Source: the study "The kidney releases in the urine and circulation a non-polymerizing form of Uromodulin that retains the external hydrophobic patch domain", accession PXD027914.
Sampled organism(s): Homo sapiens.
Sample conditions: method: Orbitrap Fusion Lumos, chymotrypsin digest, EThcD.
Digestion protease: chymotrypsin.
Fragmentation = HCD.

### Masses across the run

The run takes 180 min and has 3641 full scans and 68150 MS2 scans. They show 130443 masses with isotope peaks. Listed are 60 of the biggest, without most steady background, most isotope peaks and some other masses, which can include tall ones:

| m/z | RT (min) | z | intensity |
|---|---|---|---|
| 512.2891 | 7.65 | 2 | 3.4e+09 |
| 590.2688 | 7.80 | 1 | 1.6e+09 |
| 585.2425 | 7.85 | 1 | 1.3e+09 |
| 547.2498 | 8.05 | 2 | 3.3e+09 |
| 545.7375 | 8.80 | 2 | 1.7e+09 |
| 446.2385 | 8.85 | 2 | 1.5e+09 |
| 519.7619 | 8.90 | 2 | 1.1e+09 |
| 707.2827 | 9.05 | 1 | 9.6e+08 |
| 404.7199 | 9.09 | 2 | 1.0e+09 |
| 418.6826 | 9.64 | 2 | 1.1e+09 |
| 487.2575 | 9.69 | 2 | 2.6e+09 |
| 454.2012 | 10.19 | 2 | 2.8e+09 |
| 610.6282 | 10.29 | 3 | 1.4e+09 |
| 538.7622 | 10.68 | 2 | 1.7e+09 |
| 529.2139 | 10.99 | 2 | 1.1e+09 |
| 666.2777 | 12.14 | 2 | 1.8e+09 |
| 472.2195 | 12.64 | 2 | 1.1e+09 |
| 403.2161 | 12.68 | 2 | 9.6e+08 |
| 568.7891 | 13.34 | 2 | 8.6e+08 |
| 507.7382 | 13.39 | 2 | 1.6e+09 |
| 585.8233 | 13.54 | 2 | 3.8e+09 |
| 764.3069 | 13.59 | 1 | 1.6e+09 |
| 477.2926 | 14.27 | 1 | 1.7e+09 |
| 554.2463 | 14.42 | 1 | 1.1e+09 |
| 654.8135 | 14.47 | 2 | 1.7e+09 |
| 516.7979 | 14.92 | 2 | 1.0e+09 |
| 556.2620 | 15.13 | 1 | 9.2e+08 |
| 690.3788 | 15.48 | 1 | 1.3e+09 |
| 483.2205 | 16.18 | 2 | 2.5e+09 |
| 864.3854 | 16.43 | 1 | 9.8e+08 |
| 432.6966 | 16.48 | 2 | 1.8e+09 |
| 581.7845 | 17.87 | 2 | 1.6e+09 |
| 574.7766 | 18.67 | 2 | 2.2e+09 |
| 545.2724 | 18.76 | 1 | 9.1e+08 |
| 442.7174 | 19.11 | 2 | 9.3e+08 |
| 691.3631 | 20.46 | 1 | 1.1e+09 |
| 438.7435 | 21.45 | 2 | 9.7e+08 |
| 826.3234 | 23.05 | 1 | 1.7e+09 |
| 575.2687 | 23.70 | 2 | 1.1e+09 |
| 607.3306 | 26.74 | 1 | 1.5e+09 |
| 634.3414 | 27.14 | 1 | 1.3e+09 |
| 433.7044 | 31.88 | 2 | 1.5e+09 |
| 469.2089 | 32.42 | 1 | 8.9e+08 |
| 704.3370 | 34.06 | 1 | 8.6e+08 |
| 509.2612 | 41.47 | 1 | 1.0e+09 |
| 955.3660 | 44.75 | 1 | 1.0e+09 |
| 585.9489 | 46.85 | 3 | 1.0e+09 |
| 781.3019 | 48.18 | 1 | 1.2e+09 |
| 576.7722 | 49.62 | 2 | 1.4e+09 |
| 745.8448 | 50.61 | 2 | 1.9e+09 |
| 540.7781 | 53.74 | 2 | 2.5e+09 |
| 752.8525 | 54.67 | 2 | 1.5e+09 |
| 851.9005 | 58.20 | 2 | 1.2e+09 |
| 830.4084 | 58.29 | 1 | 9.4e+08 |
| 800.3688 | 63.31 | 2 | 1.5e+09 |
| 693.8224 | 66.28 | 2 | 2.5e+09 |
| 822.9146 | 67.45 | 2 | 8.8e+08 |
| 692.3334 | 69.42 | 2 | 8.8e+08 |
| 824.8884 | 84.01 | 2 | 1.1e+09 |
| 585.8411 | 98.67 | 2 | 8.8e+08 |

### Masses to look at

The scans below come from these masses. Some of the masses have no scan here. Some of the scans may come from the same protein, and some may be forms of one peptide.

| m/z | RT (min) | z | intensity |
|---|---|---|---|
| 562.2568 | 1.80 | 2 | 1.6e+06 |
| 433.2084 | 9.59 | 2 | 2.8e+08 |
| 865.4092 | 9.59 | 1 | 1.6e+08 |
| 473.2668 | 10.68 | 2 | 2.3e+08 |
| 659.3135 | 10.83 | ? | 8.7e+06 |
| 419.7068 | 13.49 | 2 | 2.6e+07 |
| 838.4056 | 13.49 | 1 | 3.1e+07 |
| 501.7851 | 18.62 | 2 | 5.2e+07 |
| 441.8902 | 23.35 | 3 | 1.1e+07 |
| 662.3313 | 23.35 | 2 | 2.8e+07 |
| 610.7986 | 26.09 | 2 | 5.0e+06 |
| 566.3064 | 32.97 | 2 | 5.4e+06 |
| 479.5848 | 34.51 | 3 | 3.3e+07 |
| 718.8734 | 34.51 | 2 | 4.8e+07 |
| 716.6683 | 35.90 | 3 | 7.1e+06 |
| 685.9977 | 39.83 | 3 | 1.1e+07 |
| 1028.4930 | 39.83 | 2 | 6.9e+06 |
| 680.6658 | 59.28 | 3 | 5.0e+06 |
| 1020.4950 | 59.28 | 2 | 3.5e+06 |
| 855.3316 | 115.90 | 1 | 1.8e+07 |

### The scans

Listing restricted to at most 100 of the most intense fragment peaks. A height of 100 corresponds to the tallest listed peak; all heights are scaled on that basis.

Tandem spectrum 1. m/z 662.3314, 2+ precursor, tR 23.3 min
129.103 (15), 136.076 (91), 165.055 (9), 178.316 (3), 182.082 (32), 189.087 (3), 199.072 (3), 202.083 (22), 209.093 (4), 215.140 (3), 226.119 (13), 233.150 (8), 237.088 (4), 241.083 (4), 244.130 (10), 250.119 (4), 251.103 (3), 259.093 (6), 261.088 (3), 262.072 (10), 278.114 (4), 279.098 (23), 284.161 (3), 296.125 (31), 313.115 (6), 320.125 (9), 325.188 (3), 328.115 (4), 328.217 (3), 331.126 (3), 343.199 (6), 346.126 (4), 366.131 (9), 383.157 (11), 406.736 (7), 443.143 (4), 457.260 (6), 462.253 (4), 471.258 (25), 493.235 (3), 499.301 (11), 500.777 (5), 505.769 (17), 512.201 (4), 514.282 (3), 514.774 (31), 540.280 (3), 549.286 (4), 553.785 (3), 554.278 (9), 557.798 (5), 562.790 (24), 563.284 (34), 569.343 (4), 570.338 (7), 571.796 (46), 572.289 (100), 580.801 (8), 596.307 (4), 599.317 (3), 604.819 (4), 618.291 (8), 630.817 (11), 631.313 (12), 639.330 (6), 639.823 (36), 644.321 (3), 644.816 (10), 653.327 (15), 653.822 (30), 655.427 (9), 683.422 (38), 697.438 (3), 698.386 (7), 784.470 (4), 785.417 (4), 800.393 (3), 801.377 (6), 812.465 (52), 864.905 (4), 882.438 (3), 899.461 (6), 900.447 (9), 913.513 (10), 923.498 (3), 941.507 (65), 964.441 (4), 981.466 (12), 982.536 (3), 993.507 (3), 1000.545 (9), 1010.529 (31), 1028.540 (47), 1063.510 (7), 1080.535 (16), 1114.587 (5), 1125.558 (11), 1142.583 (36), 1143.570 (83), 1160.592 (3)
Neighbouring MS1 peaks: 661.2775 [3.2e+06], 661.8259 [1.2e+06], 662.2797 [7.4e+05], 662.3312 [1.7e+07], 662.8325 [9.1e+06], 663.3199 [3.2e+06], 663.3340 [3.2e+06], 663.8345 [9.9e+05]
Leading candidate: DKVRALEESNY [0.99]
Peak annotations: 182.082 = y1, 296.125 = y2, 383.157 = y3, 512.201 = y4, 981.466 = y8, 1080.535 = y9, 604.819 = y10^2, 244.130 = b2, 343.199 = b3, 499.301 = b4, 570.338 = b5, 683.422 = b6, 812.465 = b7, 406.736 = b7^2, 941.507 = b8, 471.258 = b8^2, 1028.540 = b9, 514.774 = b9^2, 1142.583 = b10, 571.796 = b10^2, 278.114 = y2-18, 279.098 = y2-17, 366.131 = y3-17, 964.441 = y8-17, 1063.510 = y9-17, 596.307 = y10-17^2, 226.119 = b2-18, 325.188 = b3-18, 923.498 = b8-18, 462.253 = b8-18^2, 1010.529 = b9-18, 505.769 = b9-18^2, 1125.558 = b10-17, 562.790 = b10-18^2, 563.284 = b10-17^2, 655.427 = a6, 784.470 = a7, 913.513 = a8, 1000.545 = a9, 1114.587 = a10, 653.327 = precursor-18^2, 653.822 = precursor-17^2, 202.083 = int SN, 241.083 = int EE-18, 259.093 = int EE, 313.115 = int ESN-18, 328.115 = int EES-18, 331.126 = int ESN, 346.126 = int EES, 136.076 = imm. Y

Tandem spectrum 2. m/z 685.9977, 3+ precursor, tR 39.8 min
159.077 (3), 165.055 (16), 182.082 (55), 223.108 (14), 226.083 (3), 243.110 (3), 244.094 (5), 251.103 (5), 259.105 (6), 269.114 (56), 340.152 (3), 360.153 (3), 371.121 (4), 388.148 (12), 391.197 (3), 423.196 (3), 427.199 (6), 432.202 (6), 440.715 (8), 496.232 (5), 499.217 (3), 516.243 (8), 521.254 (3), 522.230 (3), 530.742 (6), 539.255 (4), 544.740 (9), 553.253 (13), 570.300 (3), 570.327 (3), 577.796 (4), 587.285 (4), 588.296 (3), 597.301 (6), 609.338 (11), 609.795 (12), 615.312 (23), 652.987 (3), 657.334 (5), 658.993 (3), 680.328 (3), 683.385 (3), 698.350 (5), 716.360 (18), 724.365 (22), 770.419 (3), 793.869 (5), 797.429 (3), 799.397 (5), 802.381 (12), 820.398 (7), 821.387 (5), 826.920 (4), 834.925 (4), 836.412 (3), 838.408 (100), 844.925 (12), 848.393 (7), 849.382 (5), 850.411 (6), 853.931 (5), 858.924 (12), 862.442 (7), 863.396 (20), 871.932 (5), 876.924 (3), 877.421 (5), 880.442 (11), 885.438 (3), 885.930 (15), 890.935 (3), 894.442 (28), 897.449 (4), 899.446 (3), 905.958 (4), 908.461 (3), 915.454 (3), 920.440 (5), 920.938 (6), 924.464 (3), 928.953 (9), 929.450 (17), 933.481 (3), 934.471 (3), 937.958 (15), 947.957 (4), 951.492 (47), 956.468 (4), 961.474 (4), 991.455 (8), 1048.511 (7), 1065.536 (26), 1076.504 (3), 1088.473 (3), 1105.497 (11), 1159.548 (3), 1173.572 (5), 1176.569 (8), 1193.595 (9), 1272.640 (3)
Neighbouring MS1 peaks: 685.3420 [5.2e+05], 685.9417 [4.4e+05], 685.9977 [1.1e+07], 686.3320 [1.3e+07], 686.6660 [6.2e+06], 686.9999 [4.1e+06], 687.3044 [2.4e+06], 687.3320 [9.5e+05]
Leading candidate: SGNEKVTM(+15.99)QNLNDRLASY [0.99]
Peak annotations: 182.082 = y1, 269.114 = y2, 340.152 = y3, 609.338 = y5, 724.365 = y6, 838.408 = y7, 951.492 = y8, 1065.536 = y9, 1193.595 = y10, 597.301 = y10^2, 834.925 = y14^2, 899.446 = y15^2, 956.468 = y16^2, 259.105 = b3, 388.148 = b4, 516.243 = b5, 615.312 = b6, 716.360 = b7, 863.396 = b8, 432.202 = b8^2, 991.455 = b9, 496.232 = b9^2, 1105.497 = b10, 553.253 = b10^2, 609.795 = b11^2, 802.381 = b14^2, 858.924 = b15^2, 894.442 = b16^2, 937.958 = b17^2, 251.103 = y2-18, 820.398 = y7-18, 821.387 = y7-17, 933.481 = y8-18, 934.471 = y8-17, 1048.511 = y9-17, 1176.569 = y10-17, 588.296 = y10-18^2, 890.935 = y15-17^2, 924.464 = y16-64^2, 947.957 = y16-17^2, 371.121 = b4-17, 499.217 = b5-17, 698.350 = b7-18, 799.397 = b8-64, 423.196 = b8-18^2, 1088.473 = b10-17, 544.740 = b10-17^2, 793.869 = b14-17^2, 850.411 = b15-17^2, 885.438 = b16-18^2, 885.930 = b16-17^2, 928.953 = b17-18^2, 929.450 = b17-17^2, 360.153 = a4, 680.328 = precursor-17^3, 159.077 = int AS, 226.083 = int NE-18, 243.110 = int QN, 244.094 = int NE

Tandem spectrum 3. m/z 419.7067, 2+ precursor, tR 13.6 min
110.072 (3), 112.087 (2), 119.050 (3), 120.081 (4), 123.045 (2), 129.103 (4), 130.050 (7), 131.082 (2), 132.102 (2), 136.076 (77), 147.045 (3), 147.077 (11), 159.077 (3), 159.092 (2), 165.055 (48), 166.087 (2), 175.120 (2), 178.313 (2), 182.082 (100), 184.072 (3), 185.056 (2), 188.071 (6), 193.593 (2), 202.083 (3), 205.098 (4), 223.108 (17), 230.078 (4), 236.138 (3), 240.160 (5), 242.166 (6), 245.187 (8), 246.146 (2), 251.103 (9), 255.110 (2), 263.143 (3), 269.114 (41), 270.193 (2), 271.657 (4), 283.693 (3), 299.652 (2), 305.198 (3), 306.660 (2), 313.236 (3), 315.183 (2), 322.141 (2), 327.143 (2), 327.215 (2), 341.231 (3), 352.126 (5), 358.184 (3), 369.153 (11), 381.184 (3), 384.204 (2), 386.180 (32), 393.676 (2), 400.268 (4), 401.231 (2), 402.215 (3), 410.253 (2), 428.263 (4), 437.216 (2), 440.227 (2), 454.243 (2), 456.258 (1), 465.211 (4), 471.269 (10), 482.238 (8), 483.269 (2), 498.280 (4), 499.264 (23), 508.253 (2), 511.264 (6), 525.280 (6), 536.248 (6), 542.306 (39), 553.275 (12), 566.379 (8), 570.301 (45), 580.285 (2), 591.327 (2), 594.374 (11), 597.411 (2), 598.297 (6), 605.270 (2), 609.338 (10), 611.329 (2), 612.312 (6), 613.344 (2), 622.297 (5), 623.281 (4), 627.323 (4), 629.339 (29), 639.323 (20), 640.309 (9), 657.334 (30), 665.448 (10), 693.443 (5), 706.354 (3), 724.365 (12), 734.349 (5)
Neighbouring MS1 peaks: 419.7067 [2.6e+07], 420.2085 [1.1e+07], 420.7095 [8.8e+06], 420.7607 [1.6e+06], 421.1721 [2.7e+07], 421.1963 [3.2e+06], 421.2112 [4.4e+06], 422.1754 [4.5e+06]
Against scan 2, this peptide measures about 1217.57 Da lighter. Recurring here: that scan's y1, y2, y5 and y6.
Leading candidate: NDRLASY [0.99]
Peak annotations: 182.082 = y1, 269.114 = y2, 609.338 = y5, 724.365 = y6, 230.078 = b2, 386.180 = b3, 499.264 = b4, 570.301 = b5, 657.334 = b6, 251.103 = y2-18, 322.141 = y3-18, 591.327 = y5-18, 706.354 = y6-18, 369.153 = b3-17, 482.238 = b4-17, 553.275 = b5-17, 639.323 = b6-18, 640.309 = b6-17, 202.083 = a2, 358.184 = a3, 471.269 = a4, 542.306 = a5, 629.339 = a6, 131.082 = int AS-28, 159.077 = int AS, 270.193 = int RL, 341.231 = int RLA, 428.263 = int RLAS, 456.258 = int DRLA, 112.087 = imm. R-17, 136.076 = imm. Y

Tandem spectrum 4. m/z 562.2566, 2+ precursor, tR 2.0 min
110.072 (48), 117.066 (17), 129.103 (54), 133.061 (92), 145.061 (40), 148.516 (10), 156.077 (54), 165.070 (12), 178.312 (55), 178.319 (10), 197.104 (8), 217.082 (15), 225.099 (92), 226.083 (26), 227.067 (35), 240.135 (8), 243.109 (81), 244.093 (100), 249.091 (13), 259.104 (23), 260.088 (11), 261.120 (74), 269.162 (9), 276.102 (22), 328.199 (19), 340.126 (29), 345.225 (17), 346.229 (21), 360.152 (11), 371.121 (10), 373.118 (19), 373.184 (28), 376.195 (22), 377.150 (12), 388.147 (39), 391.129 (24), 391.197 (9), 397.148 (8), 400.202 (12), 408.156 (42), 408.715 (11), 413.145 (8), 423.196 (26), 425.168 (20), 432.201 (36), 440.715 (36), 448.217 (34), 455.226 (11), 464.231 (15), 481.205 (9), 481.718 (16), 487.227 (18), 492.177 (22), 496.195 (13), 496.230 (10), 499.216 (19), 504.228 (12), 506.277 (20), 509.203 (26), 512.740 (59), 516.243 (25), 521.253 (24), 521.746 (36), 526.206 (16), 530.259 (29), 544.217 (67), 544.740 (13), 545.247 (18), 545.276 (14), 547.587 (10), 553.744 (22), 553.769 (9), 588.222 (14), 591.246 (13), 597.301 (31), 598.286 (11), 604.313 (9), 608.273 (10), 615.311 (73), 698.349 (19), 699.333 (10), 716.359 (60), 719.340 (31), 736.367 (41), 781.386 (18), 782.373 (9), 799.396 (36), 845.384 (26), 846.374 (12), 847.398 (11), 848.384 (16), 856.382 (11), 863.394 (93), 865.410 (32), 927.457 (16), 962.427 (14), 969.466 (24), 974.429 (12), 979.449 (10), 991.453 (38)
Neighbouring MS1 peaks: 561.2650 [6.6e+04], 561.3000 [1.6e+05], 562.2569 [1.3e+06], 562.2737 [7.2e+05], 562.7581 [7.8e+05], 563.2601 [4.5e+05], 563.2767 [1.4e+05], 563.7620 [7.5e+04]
Relative to scan 2, this peptide measures about 932.47 Da lighter. Shared peaks include scan 2's b4, b5, b6, b7, b8, b8^2, b9 and b9^2. Moved by the same mass: that scan's y9 to 133.061 (y1 here), y10 to 261.120 (y2 here).
Leading candidate: SGNEKVTM(+15.99)QN [0.99]
Peak annotations: 133.061 = y1, 261.120 = y2, 408.156 = y3, 509.203 = y4, 608.273 = y5, 736.367 = y6, 865.410 = y7, 979.449 = y8, 145.061 = b2, 259.104 = b3, 388.147 = b4, 516.243 = b5, 615.311 = b6, 716.359 = b7, 863.394 = b8, 432.201 = b8^2, 991.453 = b9, 496.230 = b9^2, 243.109 = y2-18, 244.093 = y2-17, 391.129 = y3-17, 492.177 = y4-17, 591.246 = y5-17, 719.340 = y6-17, 847.398 = y7-18, 848.384 = y7-17, 962.427 = y8-17, 481.718 = y8-17^2, 371.121 = b4-17, 499.216 = b5-17, 597.301 = b6-18, 598.286 = b6-17, 698.349 = b7-18, 699.333 = b7-17, 799.396 = b8-64, 845.384 = b8-18, 846.374 = b8-17, 423.196 = b8-18^2, 927.457 = b9-64, 974.429 = b9-17, 487.227 = b9-18^2, 117.066 = a2, 360.152 = a4, 530.259 = precursor-64^2, 553.744 = precursor-17^2, 249.091 = int TM(+15.99), 276.102 = int M(+15.99)Q, 377.150 = int TM(+15.99)Q

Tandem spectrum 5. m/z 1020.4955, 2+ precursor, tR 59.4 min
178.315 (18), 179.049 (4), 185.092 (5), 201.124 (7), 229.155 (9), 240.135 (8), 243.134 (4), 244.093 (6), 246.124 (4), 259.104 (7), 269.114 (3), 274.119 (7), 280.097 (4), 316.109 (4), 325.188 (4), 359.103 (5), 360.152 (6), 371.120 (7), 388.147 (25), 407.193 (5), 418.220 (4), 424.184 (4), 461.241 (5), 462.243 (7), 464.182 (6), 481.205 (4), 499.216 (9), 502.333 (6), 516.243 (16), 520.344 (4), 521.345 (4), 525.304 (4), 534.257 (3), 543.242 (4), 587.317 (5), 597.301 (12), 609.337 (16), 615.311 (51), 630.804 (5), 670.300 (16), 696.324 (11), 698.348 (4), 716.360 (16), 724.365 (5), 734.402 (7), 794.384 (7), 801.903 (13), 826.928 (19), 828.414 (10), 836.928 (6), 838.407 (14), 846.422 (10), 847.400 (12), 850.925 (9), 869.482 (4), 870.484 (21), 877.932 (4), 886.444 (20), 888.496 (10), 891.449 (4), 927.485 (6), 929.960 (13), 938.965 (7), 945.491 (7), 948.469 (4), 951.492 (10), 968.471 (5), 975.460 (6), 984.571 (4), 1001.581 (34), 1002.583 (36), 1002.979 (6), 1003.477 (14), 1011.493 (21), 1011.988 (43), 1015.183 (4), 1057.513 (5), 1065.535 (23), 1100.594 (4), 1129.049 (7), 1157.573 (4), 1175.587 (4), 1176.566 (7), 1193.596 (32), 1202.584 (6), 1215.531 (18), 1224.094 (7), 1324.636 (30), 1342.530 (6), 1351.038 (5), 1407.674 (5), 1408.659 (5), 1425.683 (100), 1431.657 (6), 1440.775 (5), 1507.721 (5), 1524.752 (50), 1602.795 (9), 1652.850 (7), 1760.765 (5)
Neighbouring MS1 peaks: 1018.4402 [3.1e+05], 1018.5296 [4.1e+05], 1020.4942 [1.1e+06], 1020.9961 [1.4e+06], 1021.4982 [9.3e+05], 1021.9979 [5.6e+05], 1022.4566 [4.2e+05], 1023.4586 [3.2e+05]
Against scan 2, this peptide measures about 15.99 Da lighter. Shared peaks include that scan's y2, y5, y6, y7, y8, y9, y10 and y10^2. Moved by the same mass, divided by the ion's charge: scan 2's b8 to 847.400, b9 to 975.460, b14^2 to 794.384, b15^2 to 850.925, b16^2 to 886.444.
Leading candidate: SGNEKVTMQNLNDRLASY [0.99]
Peak annotations: 269.114 = y2, 609.337 = y5, 724.365 = y6, 838.407 = y7, 951.492 = y8, 1065.535 = y9, 1193.596 = y10, 597.301 = y10^2, 1324.636 = y11, 1425.683 = y12, 1524.752 = y13, 1652.850 = y14, 826.928 = y14^2, 891.449 = y15^2, 948.469 = y16^2, 259.104 = b3, 388.147 = b4, 516.243 = b5, 615.311 = b6, 716.360 = b7, 847.400 = b8, 975.460 = b9, 1202.584 = b11, 1431.657 = b13, 794.384 = b14^2, 850.925 = b15^2, 886.444 = b16^2, 929.960 = b17^2, 1175.587 = y10-18, 1176.566 = y10-17, 1407.674 = y12-18, 1408.659 = y12-17, 1507.721 = y13-17, 968.471 = y17-17^2, 371.120 = b4-17, 499.216 = b5-17, 698.348 = b7-18, 877.932 = b16-17^2, 360.152 = a4, 587.317 = a6, 1011.493 = precursor-18^2, 1011.988 = precursor-17^2, 201.124 = int VT, 244.093 = int NE

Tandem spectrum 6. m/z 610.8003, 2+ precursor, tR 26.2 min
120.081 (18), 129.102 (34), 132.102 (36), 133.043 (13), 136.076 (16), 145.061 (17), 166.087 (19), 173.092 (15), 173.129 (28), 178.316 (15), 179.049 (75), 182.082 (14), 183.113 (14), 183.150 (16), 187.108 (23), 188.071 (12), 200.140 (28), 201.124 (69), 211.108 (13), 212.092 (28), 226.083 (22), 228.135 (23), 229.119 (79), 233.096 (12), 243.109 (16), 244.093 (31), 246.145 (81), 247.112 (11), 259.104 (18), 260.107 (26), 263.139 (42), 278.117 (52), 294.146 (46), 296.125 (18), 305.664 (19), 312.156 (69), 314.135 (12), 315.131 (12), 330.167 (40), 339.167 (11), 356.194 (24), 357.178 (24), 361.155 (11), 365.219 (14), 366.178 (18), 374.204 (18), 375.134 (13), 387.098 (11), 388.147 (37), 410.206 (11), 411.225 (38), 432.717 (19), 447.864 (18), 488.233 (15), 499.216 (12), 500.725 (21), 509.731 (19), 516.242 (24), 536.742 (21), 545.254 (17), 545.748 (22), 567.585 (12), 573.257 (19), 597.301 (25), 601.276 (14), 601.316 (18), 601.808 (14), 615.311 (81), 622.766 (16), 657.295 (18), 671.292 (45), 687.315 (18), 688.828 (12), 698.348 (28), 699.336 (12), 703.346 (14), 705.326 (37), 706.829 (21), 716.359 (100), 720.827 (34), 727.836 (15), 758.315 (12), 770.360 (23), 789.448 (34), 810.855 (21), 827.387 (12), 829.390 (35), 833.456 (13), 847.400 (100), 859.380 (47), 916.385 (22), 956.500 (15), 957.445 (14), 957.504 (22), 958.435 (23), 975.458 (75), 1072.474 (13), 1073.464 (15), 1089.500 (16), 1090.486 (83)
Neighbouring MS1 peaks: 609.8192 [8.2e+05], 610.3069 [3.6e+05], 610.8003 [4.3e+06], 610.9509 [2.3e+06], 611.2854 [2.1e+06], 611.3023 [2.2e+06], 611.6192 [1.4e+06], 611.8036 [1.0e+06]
Against scan 5, this peptide measures about 819.39 Da lighter. The peaks in common include scan 5's b3, b4, b5, b6, b7, b8 and b9. Moved by the same mass: that scan's y8 to 132.102 (y1 here), y9 to 246.145 (y2 here), y10 to 374.204 (y3 here), y14 to 833.456 (y7 here).
Leading candidate: SGNEKVTMQNL [0.99]
Peak annotations: 132.102 = y1, 246.145 = y2, 374.204 = y3, 833.456 = y7, 145.061 = b2, 259.104 = b3, 388.147 = b4, 516.242 = b5, 615.311 = b6, 716.359 = b7, 847.400 = b8, 975.458 = b9, 488.233 = b9^2, 1089.500 = b10, 545.254 = b10^2, 228.135 = y2-18, 229.119 = y2-17, 356.194 = y3-18, 357.178 = y3-17, 499.216 = b5-17, 597.301 = b6-18, 698.348 = b7-18, 699.336 = b7-17, 829.390 = b8-18, 957.445 = b9-18, 958.435 = b9-17, 1072.474 = b10-17, 536.742 = b10-17^2, 361.155 = int TMQ

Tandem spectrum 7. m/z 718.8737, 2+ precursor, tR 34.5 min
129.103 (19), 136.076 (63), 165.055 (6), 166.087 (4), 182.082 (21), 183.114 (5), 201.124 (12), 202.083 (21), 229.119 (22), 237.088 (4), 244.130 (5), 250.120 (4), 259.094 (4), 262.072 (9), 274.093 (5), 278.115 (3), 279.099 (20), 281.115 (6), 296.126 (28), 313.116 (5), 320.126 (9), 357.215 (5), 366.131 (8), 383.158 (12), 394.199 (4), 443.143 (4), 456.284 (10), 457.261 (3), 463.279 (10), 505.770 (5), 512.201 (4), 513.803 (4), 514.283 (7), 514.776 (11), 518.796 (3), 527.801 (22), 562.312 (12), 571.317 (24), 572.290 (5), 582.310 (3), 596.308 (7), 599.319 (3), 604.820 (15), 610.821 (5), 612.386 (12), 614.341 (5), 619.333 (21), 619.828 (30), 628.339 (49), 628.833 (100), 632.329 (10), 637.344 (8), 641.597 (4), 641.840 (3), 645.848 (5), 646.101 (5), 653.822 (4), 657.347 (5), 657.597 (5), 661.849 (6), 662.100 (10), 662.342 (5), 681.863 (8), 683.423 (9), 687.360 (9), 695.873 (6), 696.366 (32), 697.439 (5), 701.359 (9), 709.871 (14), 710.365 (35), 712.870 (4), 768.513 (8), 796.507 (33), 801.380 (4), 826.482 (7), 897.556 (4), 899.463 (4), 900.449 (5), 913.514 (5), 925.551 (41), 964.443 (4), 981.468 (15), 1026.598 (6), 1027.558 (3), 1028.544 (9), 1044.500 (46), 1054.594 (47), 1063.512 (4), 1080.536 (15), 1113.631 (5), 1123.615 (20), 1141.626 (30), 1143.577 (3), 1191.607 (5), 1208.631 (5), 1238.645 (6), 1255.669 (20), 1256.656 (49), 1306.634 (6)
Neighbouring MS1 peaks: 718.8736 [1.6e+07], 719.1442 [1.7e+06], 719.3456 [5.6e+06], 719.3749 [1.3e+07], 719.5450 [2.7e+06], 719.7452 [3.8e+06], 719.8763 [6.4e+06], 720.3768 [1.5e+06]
Against scan 1, this peptide measures about 113.08 Da heavier. Recurring here: that scan's y1, y2, y3, y4, y8, y9 and y10^2. Moved by the same mass: scan 1's b2 to 357.215 (b3 here), b3 to 456.284 (b4 here), b4 to 612.386 (b5 here), b5 to 683.423 (b6 here), b6 to 796.507 (b7 here).
Leading candidate: LDKVRALEESNY [0.99]
Peak annotations: 182.082 = y1, 296.126 = y2, 383.158 = y3, 512.201 = y4, 981.468 = y8, 1080.536 = y9, 1208.631 = y10, 604.820 = y10^2, 229.119 = b2, 357.215 = b3, 456.284 = b4, 612.386 = b5, 683.423 = b6, 796.507 = b7, 925.551 = b8, 463.279 = b8^2, 1054.594 = b9, 527.801 = b9^2, 1141.626 = b10, 571.317 = b10^2, 1255.669 = b11, 628.339 = b11^2, 278.115 = y2-18, 279.099 = y2-17, 366.131 = y3-17, 964.443 = y8-17, 1063.512 = y9-17, 1191.607 = y10-17, 596.308 = y10-17^2, 1306.634 = y11-17, 653.822 = y11-17^2, 518.796 = b9-18^2, 1123.615 = b10-18, 562.312 = b10-18^2, 1238.645 = b11-17, 619.333 = b11-18^2, 619.828 = b11-17^2, 201.124 = a2, 768.513 = a7, 897.556 = a8, 1026.598 = a9, 1113.631 = a10, 709.871 = precursor-18^2, 710.365 = precursor-17^2, 202.083 = int SN, 244.130 = int DK, 259.094 = int EE, 136.076 = imm. Y

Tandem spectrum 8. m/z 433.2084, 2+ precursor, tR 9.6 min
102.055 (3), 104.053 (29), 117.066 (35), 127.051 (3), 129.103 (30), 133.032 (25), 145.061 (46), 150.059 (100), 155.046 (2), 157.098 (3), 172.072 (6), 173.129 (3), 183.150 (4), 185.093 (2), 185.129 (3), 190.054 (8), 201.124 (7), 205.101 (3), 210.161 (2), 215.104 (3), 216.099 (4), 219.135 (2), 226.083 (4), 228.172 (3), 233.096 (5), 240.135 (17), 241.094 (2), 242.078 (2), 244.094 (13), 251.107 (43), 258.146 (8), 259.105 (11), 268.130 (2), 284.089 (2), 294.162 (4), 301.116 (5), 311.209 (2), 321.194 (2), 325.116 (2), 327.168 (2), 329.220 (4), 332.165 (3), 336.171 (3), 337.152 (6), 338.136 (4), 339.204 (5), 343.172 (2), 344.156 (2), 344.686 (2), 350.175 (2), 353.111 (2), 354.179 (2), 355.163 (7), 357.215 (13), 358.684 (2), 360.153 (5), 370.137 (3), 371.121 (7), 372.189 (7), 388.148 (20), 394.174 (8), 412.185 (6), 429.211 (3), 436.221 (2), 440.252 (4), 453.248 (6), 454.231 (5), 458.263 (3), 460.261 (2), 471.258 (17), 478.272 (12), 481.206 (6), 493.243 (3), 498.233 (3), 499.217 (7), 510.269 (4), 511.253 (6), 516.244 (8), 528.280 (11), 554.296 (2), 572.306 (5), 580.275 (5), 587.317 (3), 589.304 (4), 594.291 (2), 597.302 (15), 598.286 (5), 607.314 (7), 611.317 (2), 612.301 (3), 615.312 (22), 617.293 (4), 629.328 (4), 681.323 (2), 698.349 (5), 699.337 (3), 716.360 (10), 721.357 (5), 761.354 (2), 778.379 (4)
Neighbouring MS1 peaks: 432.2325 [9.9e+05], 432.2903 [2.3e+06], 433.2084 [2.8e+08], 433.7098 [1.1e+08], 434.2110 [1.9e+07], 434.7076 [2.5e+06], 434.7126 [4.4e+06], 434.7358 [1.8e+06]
Relative to scan 6, the neutral mass is about 355.18 Da lighter. Shared peaks include that scan's b2, b3, b4, b5, b6 and b7. Shifted by that mass: scan 6's y7 to 478.272 (y4 here).
Leading candidate: SGNEKVTM [0.99]
Peak annotations: 150.059 = y1, 251.107 = y2, 350.175 = y3, 478.272 = y4, 607.314 = y5, 721.357 = y6, 778.379 = y7, 145.061 = b2, 259.105 = b3, 388.148 = b4, 516.244 = b5, 615.312 = b6, 716.360 = b7, 358.684 = b7^2, 233.096 = y2-18, 332.165 = y3-18, 460.261 = y4-18, 589.304 = y5-18, 761.354 = y7-17, 127.051 = b2-18, 241.094 = b3-18, 242.078 = b3-17, 370.137 = b4-18, 371.121 = b4-17, 498.233 = b5-18, 499.217 = b5-17, 597.302 = b6-18, 598.286 = b6-17, 698.349 = b7-18, 699.337 = b7-17, 117.066 = a2, 360.153 = a4, 587.317 = a6, 172.072 = int GN, 173.129 = int VT-28, 201.124 = int VT, 216.099 = int NE-28, 226.083 = int NE-18, 228.172 = int KV, 240.135 = int EK-18, 244.094 = int NE, 258.146 = int EK, 301.116 = int GNE, 311.209 = int KVT-18, 329.220 = int KVT, 339.204 = int EKV-18, 354.179 = int NEK-18, 357.215 = int EKV, 372.189 = int NEK, 429.211 = int GNEK, 458.263 = int EKVT, 471.258 = int NEKV, 102.055 = imm. E, 104.053 = imm. M

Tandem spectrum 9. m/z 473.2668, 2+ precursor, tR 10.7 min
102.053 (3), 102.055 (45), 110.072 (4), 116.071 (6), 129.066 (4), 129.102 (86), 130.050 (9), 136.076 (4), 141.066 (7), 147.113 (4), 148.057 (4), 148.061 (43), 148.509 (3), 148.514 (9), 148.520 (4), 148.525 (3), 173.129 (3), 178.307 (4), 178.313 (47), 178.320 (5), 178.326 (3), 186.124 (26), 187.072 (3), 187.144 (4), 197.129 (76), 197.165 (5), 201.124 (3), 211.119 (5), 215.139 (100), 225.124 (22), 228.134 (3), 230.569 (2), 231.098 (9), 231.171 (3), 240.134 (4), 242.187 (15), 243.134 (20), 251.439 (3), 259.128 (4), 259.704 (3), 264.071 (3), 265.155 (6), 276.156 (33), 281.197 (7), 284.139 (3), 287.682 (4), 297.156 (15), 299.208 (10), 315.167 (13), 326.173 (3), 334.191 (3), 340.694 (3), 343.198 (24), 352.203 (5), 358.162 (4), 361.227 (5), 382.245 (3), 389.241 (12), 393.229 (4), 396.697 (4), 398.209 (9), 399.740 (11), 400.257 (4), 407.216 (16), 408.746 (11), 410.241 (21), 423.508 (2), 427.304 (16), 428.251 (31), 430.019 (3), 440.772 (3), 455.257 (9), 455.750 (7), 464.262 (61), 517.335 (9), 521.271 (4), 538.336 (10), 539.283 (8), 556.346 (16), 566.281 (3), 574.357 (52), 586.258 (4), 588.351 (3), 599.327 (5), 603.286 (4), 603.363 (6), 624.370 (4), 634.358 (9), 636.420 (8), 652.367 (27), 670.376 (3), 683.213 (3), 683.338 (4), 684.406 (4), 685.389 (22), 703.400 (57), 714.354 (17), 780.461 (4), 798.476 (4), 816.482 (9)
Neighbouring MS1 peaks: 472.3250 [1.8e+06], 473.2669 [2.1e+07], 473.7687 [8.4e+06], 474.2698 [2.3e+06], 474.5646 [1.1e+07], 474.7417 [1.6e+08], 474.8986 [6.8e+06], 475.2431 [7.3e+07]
Leading candidate: ELEGKIKE [0.99]
Peak annotations: 148.061 = y1, 276.156 = y2, 389.241 = y3, 517.335 = y4, 574.357 = y5, 287.682 = y5^2, 703.400 = y6, 352.203 = y6^2, 816.482 = y7, 408.746 = y7^2, 243.134 = b2, 670.376 = b6, 798.476 = b7, 399.740 = b7^2, 130.050 = y1-18, 259.128 = y2-17, 556.346 = y5-18, 685.389 = y6-18, 343.198 = y6-18^2, 225.124 = b2-18, 539.283 = b5-18, 652.367 = b6-18, 780.461 = b7-18, 102.055 = a1, 215.139 = a2, 464.262 = precursor-18^2, 186.124 = int GK, 187.072 = int EG, 242.187 = int KI, 297.156 = int EGK-18, 299.208 = int GKI, 315.167 = int EGK, 427.304 = int GKIK, 428.251 = int LEGK

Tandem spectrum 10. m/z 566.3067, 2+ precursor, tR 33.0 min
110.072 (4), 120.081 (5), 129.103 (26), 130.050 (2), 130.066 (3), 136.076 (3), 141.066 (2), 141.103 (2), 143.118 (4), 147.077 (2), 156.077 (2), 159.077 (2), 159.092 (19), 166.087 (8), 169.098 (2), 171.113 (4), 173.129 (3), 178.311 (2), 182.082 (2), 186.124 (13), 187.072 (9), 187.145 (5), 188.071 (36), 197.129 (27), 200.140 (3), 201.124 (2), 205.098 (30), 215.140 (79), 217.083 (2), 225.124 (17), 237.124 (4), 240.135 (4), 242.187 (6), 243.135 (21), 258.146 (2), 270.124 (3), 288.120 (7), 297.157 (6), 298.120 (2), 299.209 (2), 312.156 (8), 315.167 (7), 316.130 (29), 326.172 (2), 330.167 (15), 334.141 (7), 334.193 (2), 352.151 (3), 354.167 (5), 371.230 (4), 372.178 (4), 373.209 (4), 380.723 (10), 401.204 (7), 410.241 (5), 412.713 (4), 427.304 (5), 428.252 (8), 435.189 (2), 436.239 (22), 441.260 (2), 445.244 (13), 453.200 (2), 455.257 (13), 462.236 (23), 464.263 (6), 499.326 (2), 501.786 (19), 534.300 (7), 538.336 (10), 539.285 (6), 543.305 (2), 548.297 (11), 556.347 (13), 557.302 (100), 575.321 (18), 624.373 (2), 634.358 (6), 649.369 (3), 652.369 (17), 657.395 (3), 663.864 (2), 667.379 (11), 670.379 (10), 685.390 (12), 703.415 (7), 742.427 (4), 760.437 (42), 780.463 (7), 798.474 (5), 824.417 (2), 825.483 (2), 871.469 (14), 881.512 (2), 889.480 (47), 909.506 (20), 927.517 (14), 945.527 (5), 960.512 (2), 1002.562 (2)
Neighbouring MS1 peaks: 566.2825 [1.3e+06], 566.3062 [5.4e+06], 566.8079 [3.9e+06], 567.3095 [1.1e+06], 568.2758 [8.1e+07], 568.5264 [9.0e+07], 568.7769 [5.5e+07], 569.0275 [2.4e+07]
Compared with scan 9, the neutral mass is about 186.08 Da heavier. Recurring here: that scan's b2, b6 and b7. Moved by the same mass: that scan's y1 to 334.141 (y2 here), y2 to 462.236 (y3 here), y3 to 575.321 (y4 here), y4 to 703.415 (y5 here), y5 to 760.437 (y6 here).
Leading candidate: ELEGKIKEW [0.99]
Peak annotations: 205.098 = y1, 334.141 = y2, 462.236 = y3, 575.321 = y4, 703.415 = y5, 760.437 = y6, 380.723 = y6^2, 889.480 = y7, 445.244 = y7^2, 1002.562 = y8, 501.786 = y8^2, 243.135 = b2, 372.178 = b3, 670.379 = b6, 798.474 = b7, 927.517 = b8, 464.263 = b8^2, 316.130 = y2-18, 742.427 = y6-18, 871.469 = y7-18, 436.239 = y7-18^2, 225.124 = b2-18, 354.167 = b3-18, 539.285 = b5-18, 652.369 = b6-18, 780.463 = b7-18, 909.506 = b8-18, 455.257 = b8-18^2, 215.140 = a2, 159.077 = int EG-28, 186.124 = int GK, 187.072 = int EG, 240.135 = int KE-18, 242.187 = int KI, 258.146 = int KE, 297.157 = int EGK-18, 299.209 = int GKI, 315.167 = int EGK, 371.230 = int IKE, 427.304 = int GKIK, 428.252 = int LEGK, 499.326 = int KIKE, 159.092 = imm. W

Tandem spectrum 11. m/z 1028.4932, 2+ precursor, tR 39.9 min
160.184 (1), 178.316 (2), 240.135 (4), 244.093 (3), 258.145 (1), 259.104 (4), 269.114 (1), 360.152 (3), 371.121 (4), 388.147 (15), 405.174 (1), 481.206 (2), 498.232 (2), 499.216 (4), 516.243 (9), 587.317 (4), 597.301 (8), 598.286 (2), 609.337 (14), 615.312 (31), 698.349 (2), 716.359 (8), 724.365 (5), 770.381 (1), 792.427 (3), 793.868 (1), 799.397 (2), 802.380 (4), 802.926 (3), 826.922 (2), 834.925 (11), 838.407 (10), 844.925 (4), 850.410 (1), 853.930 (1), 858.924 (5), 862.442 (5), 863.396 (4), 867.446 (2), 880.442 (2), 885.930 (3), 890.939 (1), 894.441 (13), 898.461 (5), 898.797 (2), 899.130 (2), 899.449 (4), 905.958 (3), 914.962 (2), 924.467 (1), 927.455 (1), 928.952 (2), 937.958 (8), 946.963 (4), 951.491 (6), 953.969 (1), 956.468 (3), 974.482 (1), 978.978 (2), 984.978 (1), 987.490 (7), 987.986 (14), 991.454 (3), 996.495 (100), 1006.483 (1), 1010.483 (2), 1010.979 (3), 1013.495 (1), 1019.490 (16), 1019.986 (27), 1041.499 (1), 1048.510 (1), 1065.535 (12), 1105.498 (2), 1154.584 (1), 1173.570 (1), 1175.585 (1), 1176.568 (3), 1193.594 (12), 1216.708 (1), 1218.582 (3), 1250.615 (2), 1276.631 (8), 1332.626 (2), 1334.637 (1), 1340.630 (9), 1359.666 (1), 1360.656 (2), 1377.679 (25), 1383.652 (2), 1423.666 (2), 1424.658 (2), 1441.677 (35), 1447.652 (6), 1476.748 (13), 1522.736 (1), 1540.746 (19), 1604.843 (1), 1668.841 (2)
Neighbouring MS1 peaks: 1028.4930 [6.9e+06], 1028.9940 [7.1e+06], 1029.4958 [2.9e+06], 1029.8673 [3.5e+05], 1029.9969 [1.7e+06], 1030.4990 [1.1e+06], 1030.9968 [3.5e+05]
Same neutral mass as scan 2, at another charge and at about the same time. Recurring here: scan 2's y7, y8, y9, y10, y10^2, y14^2, y15^2 and y16^2.
Leading candidate: SGNEKVTM(+15.99)QNLNDRLASY [0.99]
Peak annotations: 269.114 = y2, 609.337 = y5, 724.365 = y6, 838.407 = y7, 951.491 = y8, 1065.535 = y9, 1193.594 = y10, 597.301 = y10^2, 1340.630 = y11, 1441.677 = y12, 1540.746 = y13, 1668.841 = y14, 834.925 = y14^2, 899.449 = y15^2, 956.468 = y16^2, 984.978 = y17^2, 259.104 = b3, 388.147 = b4, 516.243 = b5, 615.312 = b6, 716.359 = b7, 863.396 = b8, 991.454 = b9, 1105.498 = b10, 1218.582 = b11, 1332.626 = b12, 1447.652 = b13, 802.380 = b14^2, 858.924 = b15^2, 894.441 = b16^2, 937.958 = b17^2, 1048.510 = y9-17, 1175.585 = y10-18, 1176.568 = y10-17, 1276.631 = y11-64, 1377.679 = y12-64, 1423.666 = y12-18, 1424.658 = y12-17, 1476.748 = y13-64, 1522.736 = y13-18, 1604.843 = y14-64, 802.926 = y14-64^2, 867.446 = y15-64^2, 890.939 = y15-17^2, 924.467 = y16-64^2, 371.121 = b4-17, 498.232 = b5-18, 499.216 = b5-17, 598.286 = b6-17, 698.349 = b7-18, 799.397 = b8-64, 927.455 = b9-64, 1041.499 = b10-64, 1154.584 = b11-64, 1383.652 = b13-64, 793.868 = b14-17^2, 850.410 = b15-17^2, 885.930 = b16-17^2, 928.952 = b17-18^2, 360.152 = a4, 587.317 = a6, 996.495 = precursor-64^2, 1019.490 = precursor-18^2, 1019.986 = precursor-17^2, 240.135 = int EK-18, 244.093 = int NE, 258.145 = int EK

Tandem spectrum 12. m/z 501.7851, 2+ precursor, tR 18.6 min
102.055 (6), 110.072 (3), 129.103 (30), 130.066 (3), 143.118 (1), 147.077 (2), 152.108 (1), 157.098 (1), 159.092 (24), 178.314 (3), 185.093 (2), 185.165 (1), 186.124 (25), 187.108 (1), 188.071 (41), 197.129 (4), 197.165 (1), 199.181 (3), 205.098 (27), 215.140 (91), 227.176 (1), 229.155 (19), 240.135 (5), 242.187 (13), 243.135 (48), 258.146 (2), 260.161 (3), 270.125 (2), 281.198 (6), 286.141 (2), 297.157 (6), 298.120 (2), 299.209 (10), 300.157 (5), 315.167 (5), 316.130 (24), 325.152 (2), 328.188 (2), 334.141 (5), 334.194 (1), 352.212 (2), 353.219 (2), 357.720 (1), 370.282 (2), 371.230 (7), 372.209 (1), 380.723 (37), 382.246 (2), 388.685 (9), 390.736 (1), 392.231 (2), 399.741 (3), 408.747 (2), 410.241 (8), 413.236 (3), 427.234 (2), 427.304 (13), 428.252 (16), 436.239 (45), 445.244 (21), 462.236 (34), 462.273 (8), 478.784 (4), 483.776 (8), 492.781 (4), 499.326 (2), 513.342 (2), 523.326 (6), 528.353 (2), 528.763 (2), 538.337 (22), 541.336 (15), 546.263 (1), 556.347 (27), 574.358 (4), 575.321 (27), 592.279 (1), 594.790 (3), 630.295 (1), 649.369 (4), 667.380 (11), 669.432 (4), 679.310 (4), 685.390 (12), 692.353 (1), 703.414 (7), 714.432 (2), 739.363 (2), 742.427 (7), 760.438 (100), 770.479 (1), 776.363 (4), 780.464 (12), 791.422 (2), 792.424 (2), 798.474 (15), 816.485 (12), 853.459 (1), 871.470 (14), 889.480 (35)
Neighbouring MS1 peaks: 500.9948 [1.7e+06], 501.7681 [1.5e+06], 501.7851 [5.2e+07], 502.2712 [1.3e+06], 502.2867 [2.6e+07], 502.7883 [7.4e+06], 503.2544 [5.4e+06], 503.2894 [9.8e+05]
Relative to scan 10, this peptide measures about 129.04 Da lighter. Recurring here: that scan's y2, y3, y4, y5, y6, y6^2, y7 and y7^2. Shifted by that mass, divided by the ion's charge: scan 10's b3 to 243.135 (b2 here), b6 to 541.336 (b5 here), b7 to 669.432 (b6 here), b8 to 798.474 (b7 here), b8^2 to 399.741 (b7^2 here).
Leading candidate: LEGKIKEW [0.99]
Peak annotations: 205.098 = y1, 334.141 = y2, 462.236 = y3, 575.321 = y4, 703.414 = y5, 352.212 = y5^2, 760.438 = y6, 380.723 = y6^2, 889.480 = y7, 445.244 = y7^2, 243.135 = b2, 300.157 = b3, 428.252 = b4, 541.336 = b5, 669.432 = b6, 798.474 = b7, 399.741 = b7^2, 316.130 = y2-18, 742.427 = y6-18, 372.209 = y6-17^2, 871.470 = y7-18, 436.239 = y7-18^2, 410.241 = b4-18, 523.326 = b5-18, 780.464 = b7-18, 390.736 = b7-18^2, 215.140 = a2, 513.342 = a5, 770.479 = a7, 492.781 = precursor-18^2, 186.124 = int GK, 240.135 = int KE-18, 242.187 = int KI, 258.146 = int KE, 297.157 = int EGK-18, 299.209 = int GKI, 315.167 = int EGK, 353.219 = int IKE-18, 370.282 = int KIK, 371.230 = int IKE, 427.304 = int GKIK, 499.326 = int KIKE, 102.055 = imm. E, 159.092 = imm. W

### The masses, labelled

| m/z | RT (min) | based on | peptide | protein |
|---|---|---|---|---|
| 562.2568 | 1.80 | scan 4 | SGNEKVTM(+15.99)QN | KRT10 (or a close relative), a contaminant |
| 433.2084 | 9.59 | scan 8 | SGNEKVTM | KRT10 (or a close relative), a contaminant |
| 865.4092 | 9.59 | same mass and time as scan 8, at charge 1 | SGNEKVTM | KRT10 (or a close relative), a contaminant |
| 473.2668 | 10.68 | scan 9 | ELEGKIKE | KRT10 (or a close relative), a contaminant |
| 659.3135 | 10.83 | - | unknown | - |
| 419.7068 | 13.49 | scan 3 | NDRLASY | KRT10 (or a close relative), a contaminant |
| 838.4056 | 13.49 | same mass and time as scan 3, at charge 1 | NDRLASY | KRT10 (or a close relative), a contaminant |
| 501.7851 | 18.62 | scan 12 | LEGKIKEW | KRT10 (or a close relative), a contaminant |
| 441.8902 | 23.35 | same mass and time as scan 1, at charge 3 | DKVRALEESNY | KRT10 (or a close relative), a contaminant |
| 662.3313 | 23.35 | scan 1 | DKVRALEESNY | KRT10 (or a close relative), a contaminant |
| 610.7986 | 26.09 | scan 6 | SGNEKVTMQNL | KRT10 (or a close relative), a contaminant |
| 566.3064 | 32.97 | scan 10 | ELEGKIKEW | KRT10 (or a close relative), a contaminant |
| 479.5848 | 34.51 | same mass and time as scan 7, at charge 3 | LDKVRALEESNY | KRT10 (or a close relative), a contaminant |
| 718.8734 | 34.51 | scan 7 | LDKVRALEESNY | KRT10 (or a close relative), a contaminant |
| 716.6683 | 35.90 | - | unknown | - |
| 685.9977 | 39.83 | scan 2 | SGNEKVTM(+15.99)QNLNDRLASY | KRT10 (or a close relative), a contaminant |
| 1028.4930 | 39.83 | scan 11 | SGNEKVTM(+15.99)QNLNDRLASY | KRT10 (or a close relative), a contaminant |
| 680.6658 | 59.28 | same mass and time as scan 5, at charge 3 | SGNEKVTMQNLNDRLASY | KRT10 (or a close relative), a contaminant |
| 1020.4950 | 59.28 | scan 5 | SGNEKVTMQNLNDRLASY | KRT10 (or a close relative), a contaminant |
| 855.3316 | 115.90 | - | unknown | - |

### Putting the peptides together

- Scans 1, 2, 3, 4, 5, 6, 7, 8, 9, 10, 11 and 12: 10 peptides of Keratin, type I cytoskeletal 10 (KRT10, P13645), a common contaminant. These scans cover residues 143-181 of its 584 residues. 5 of the peptides could also come from a close relative.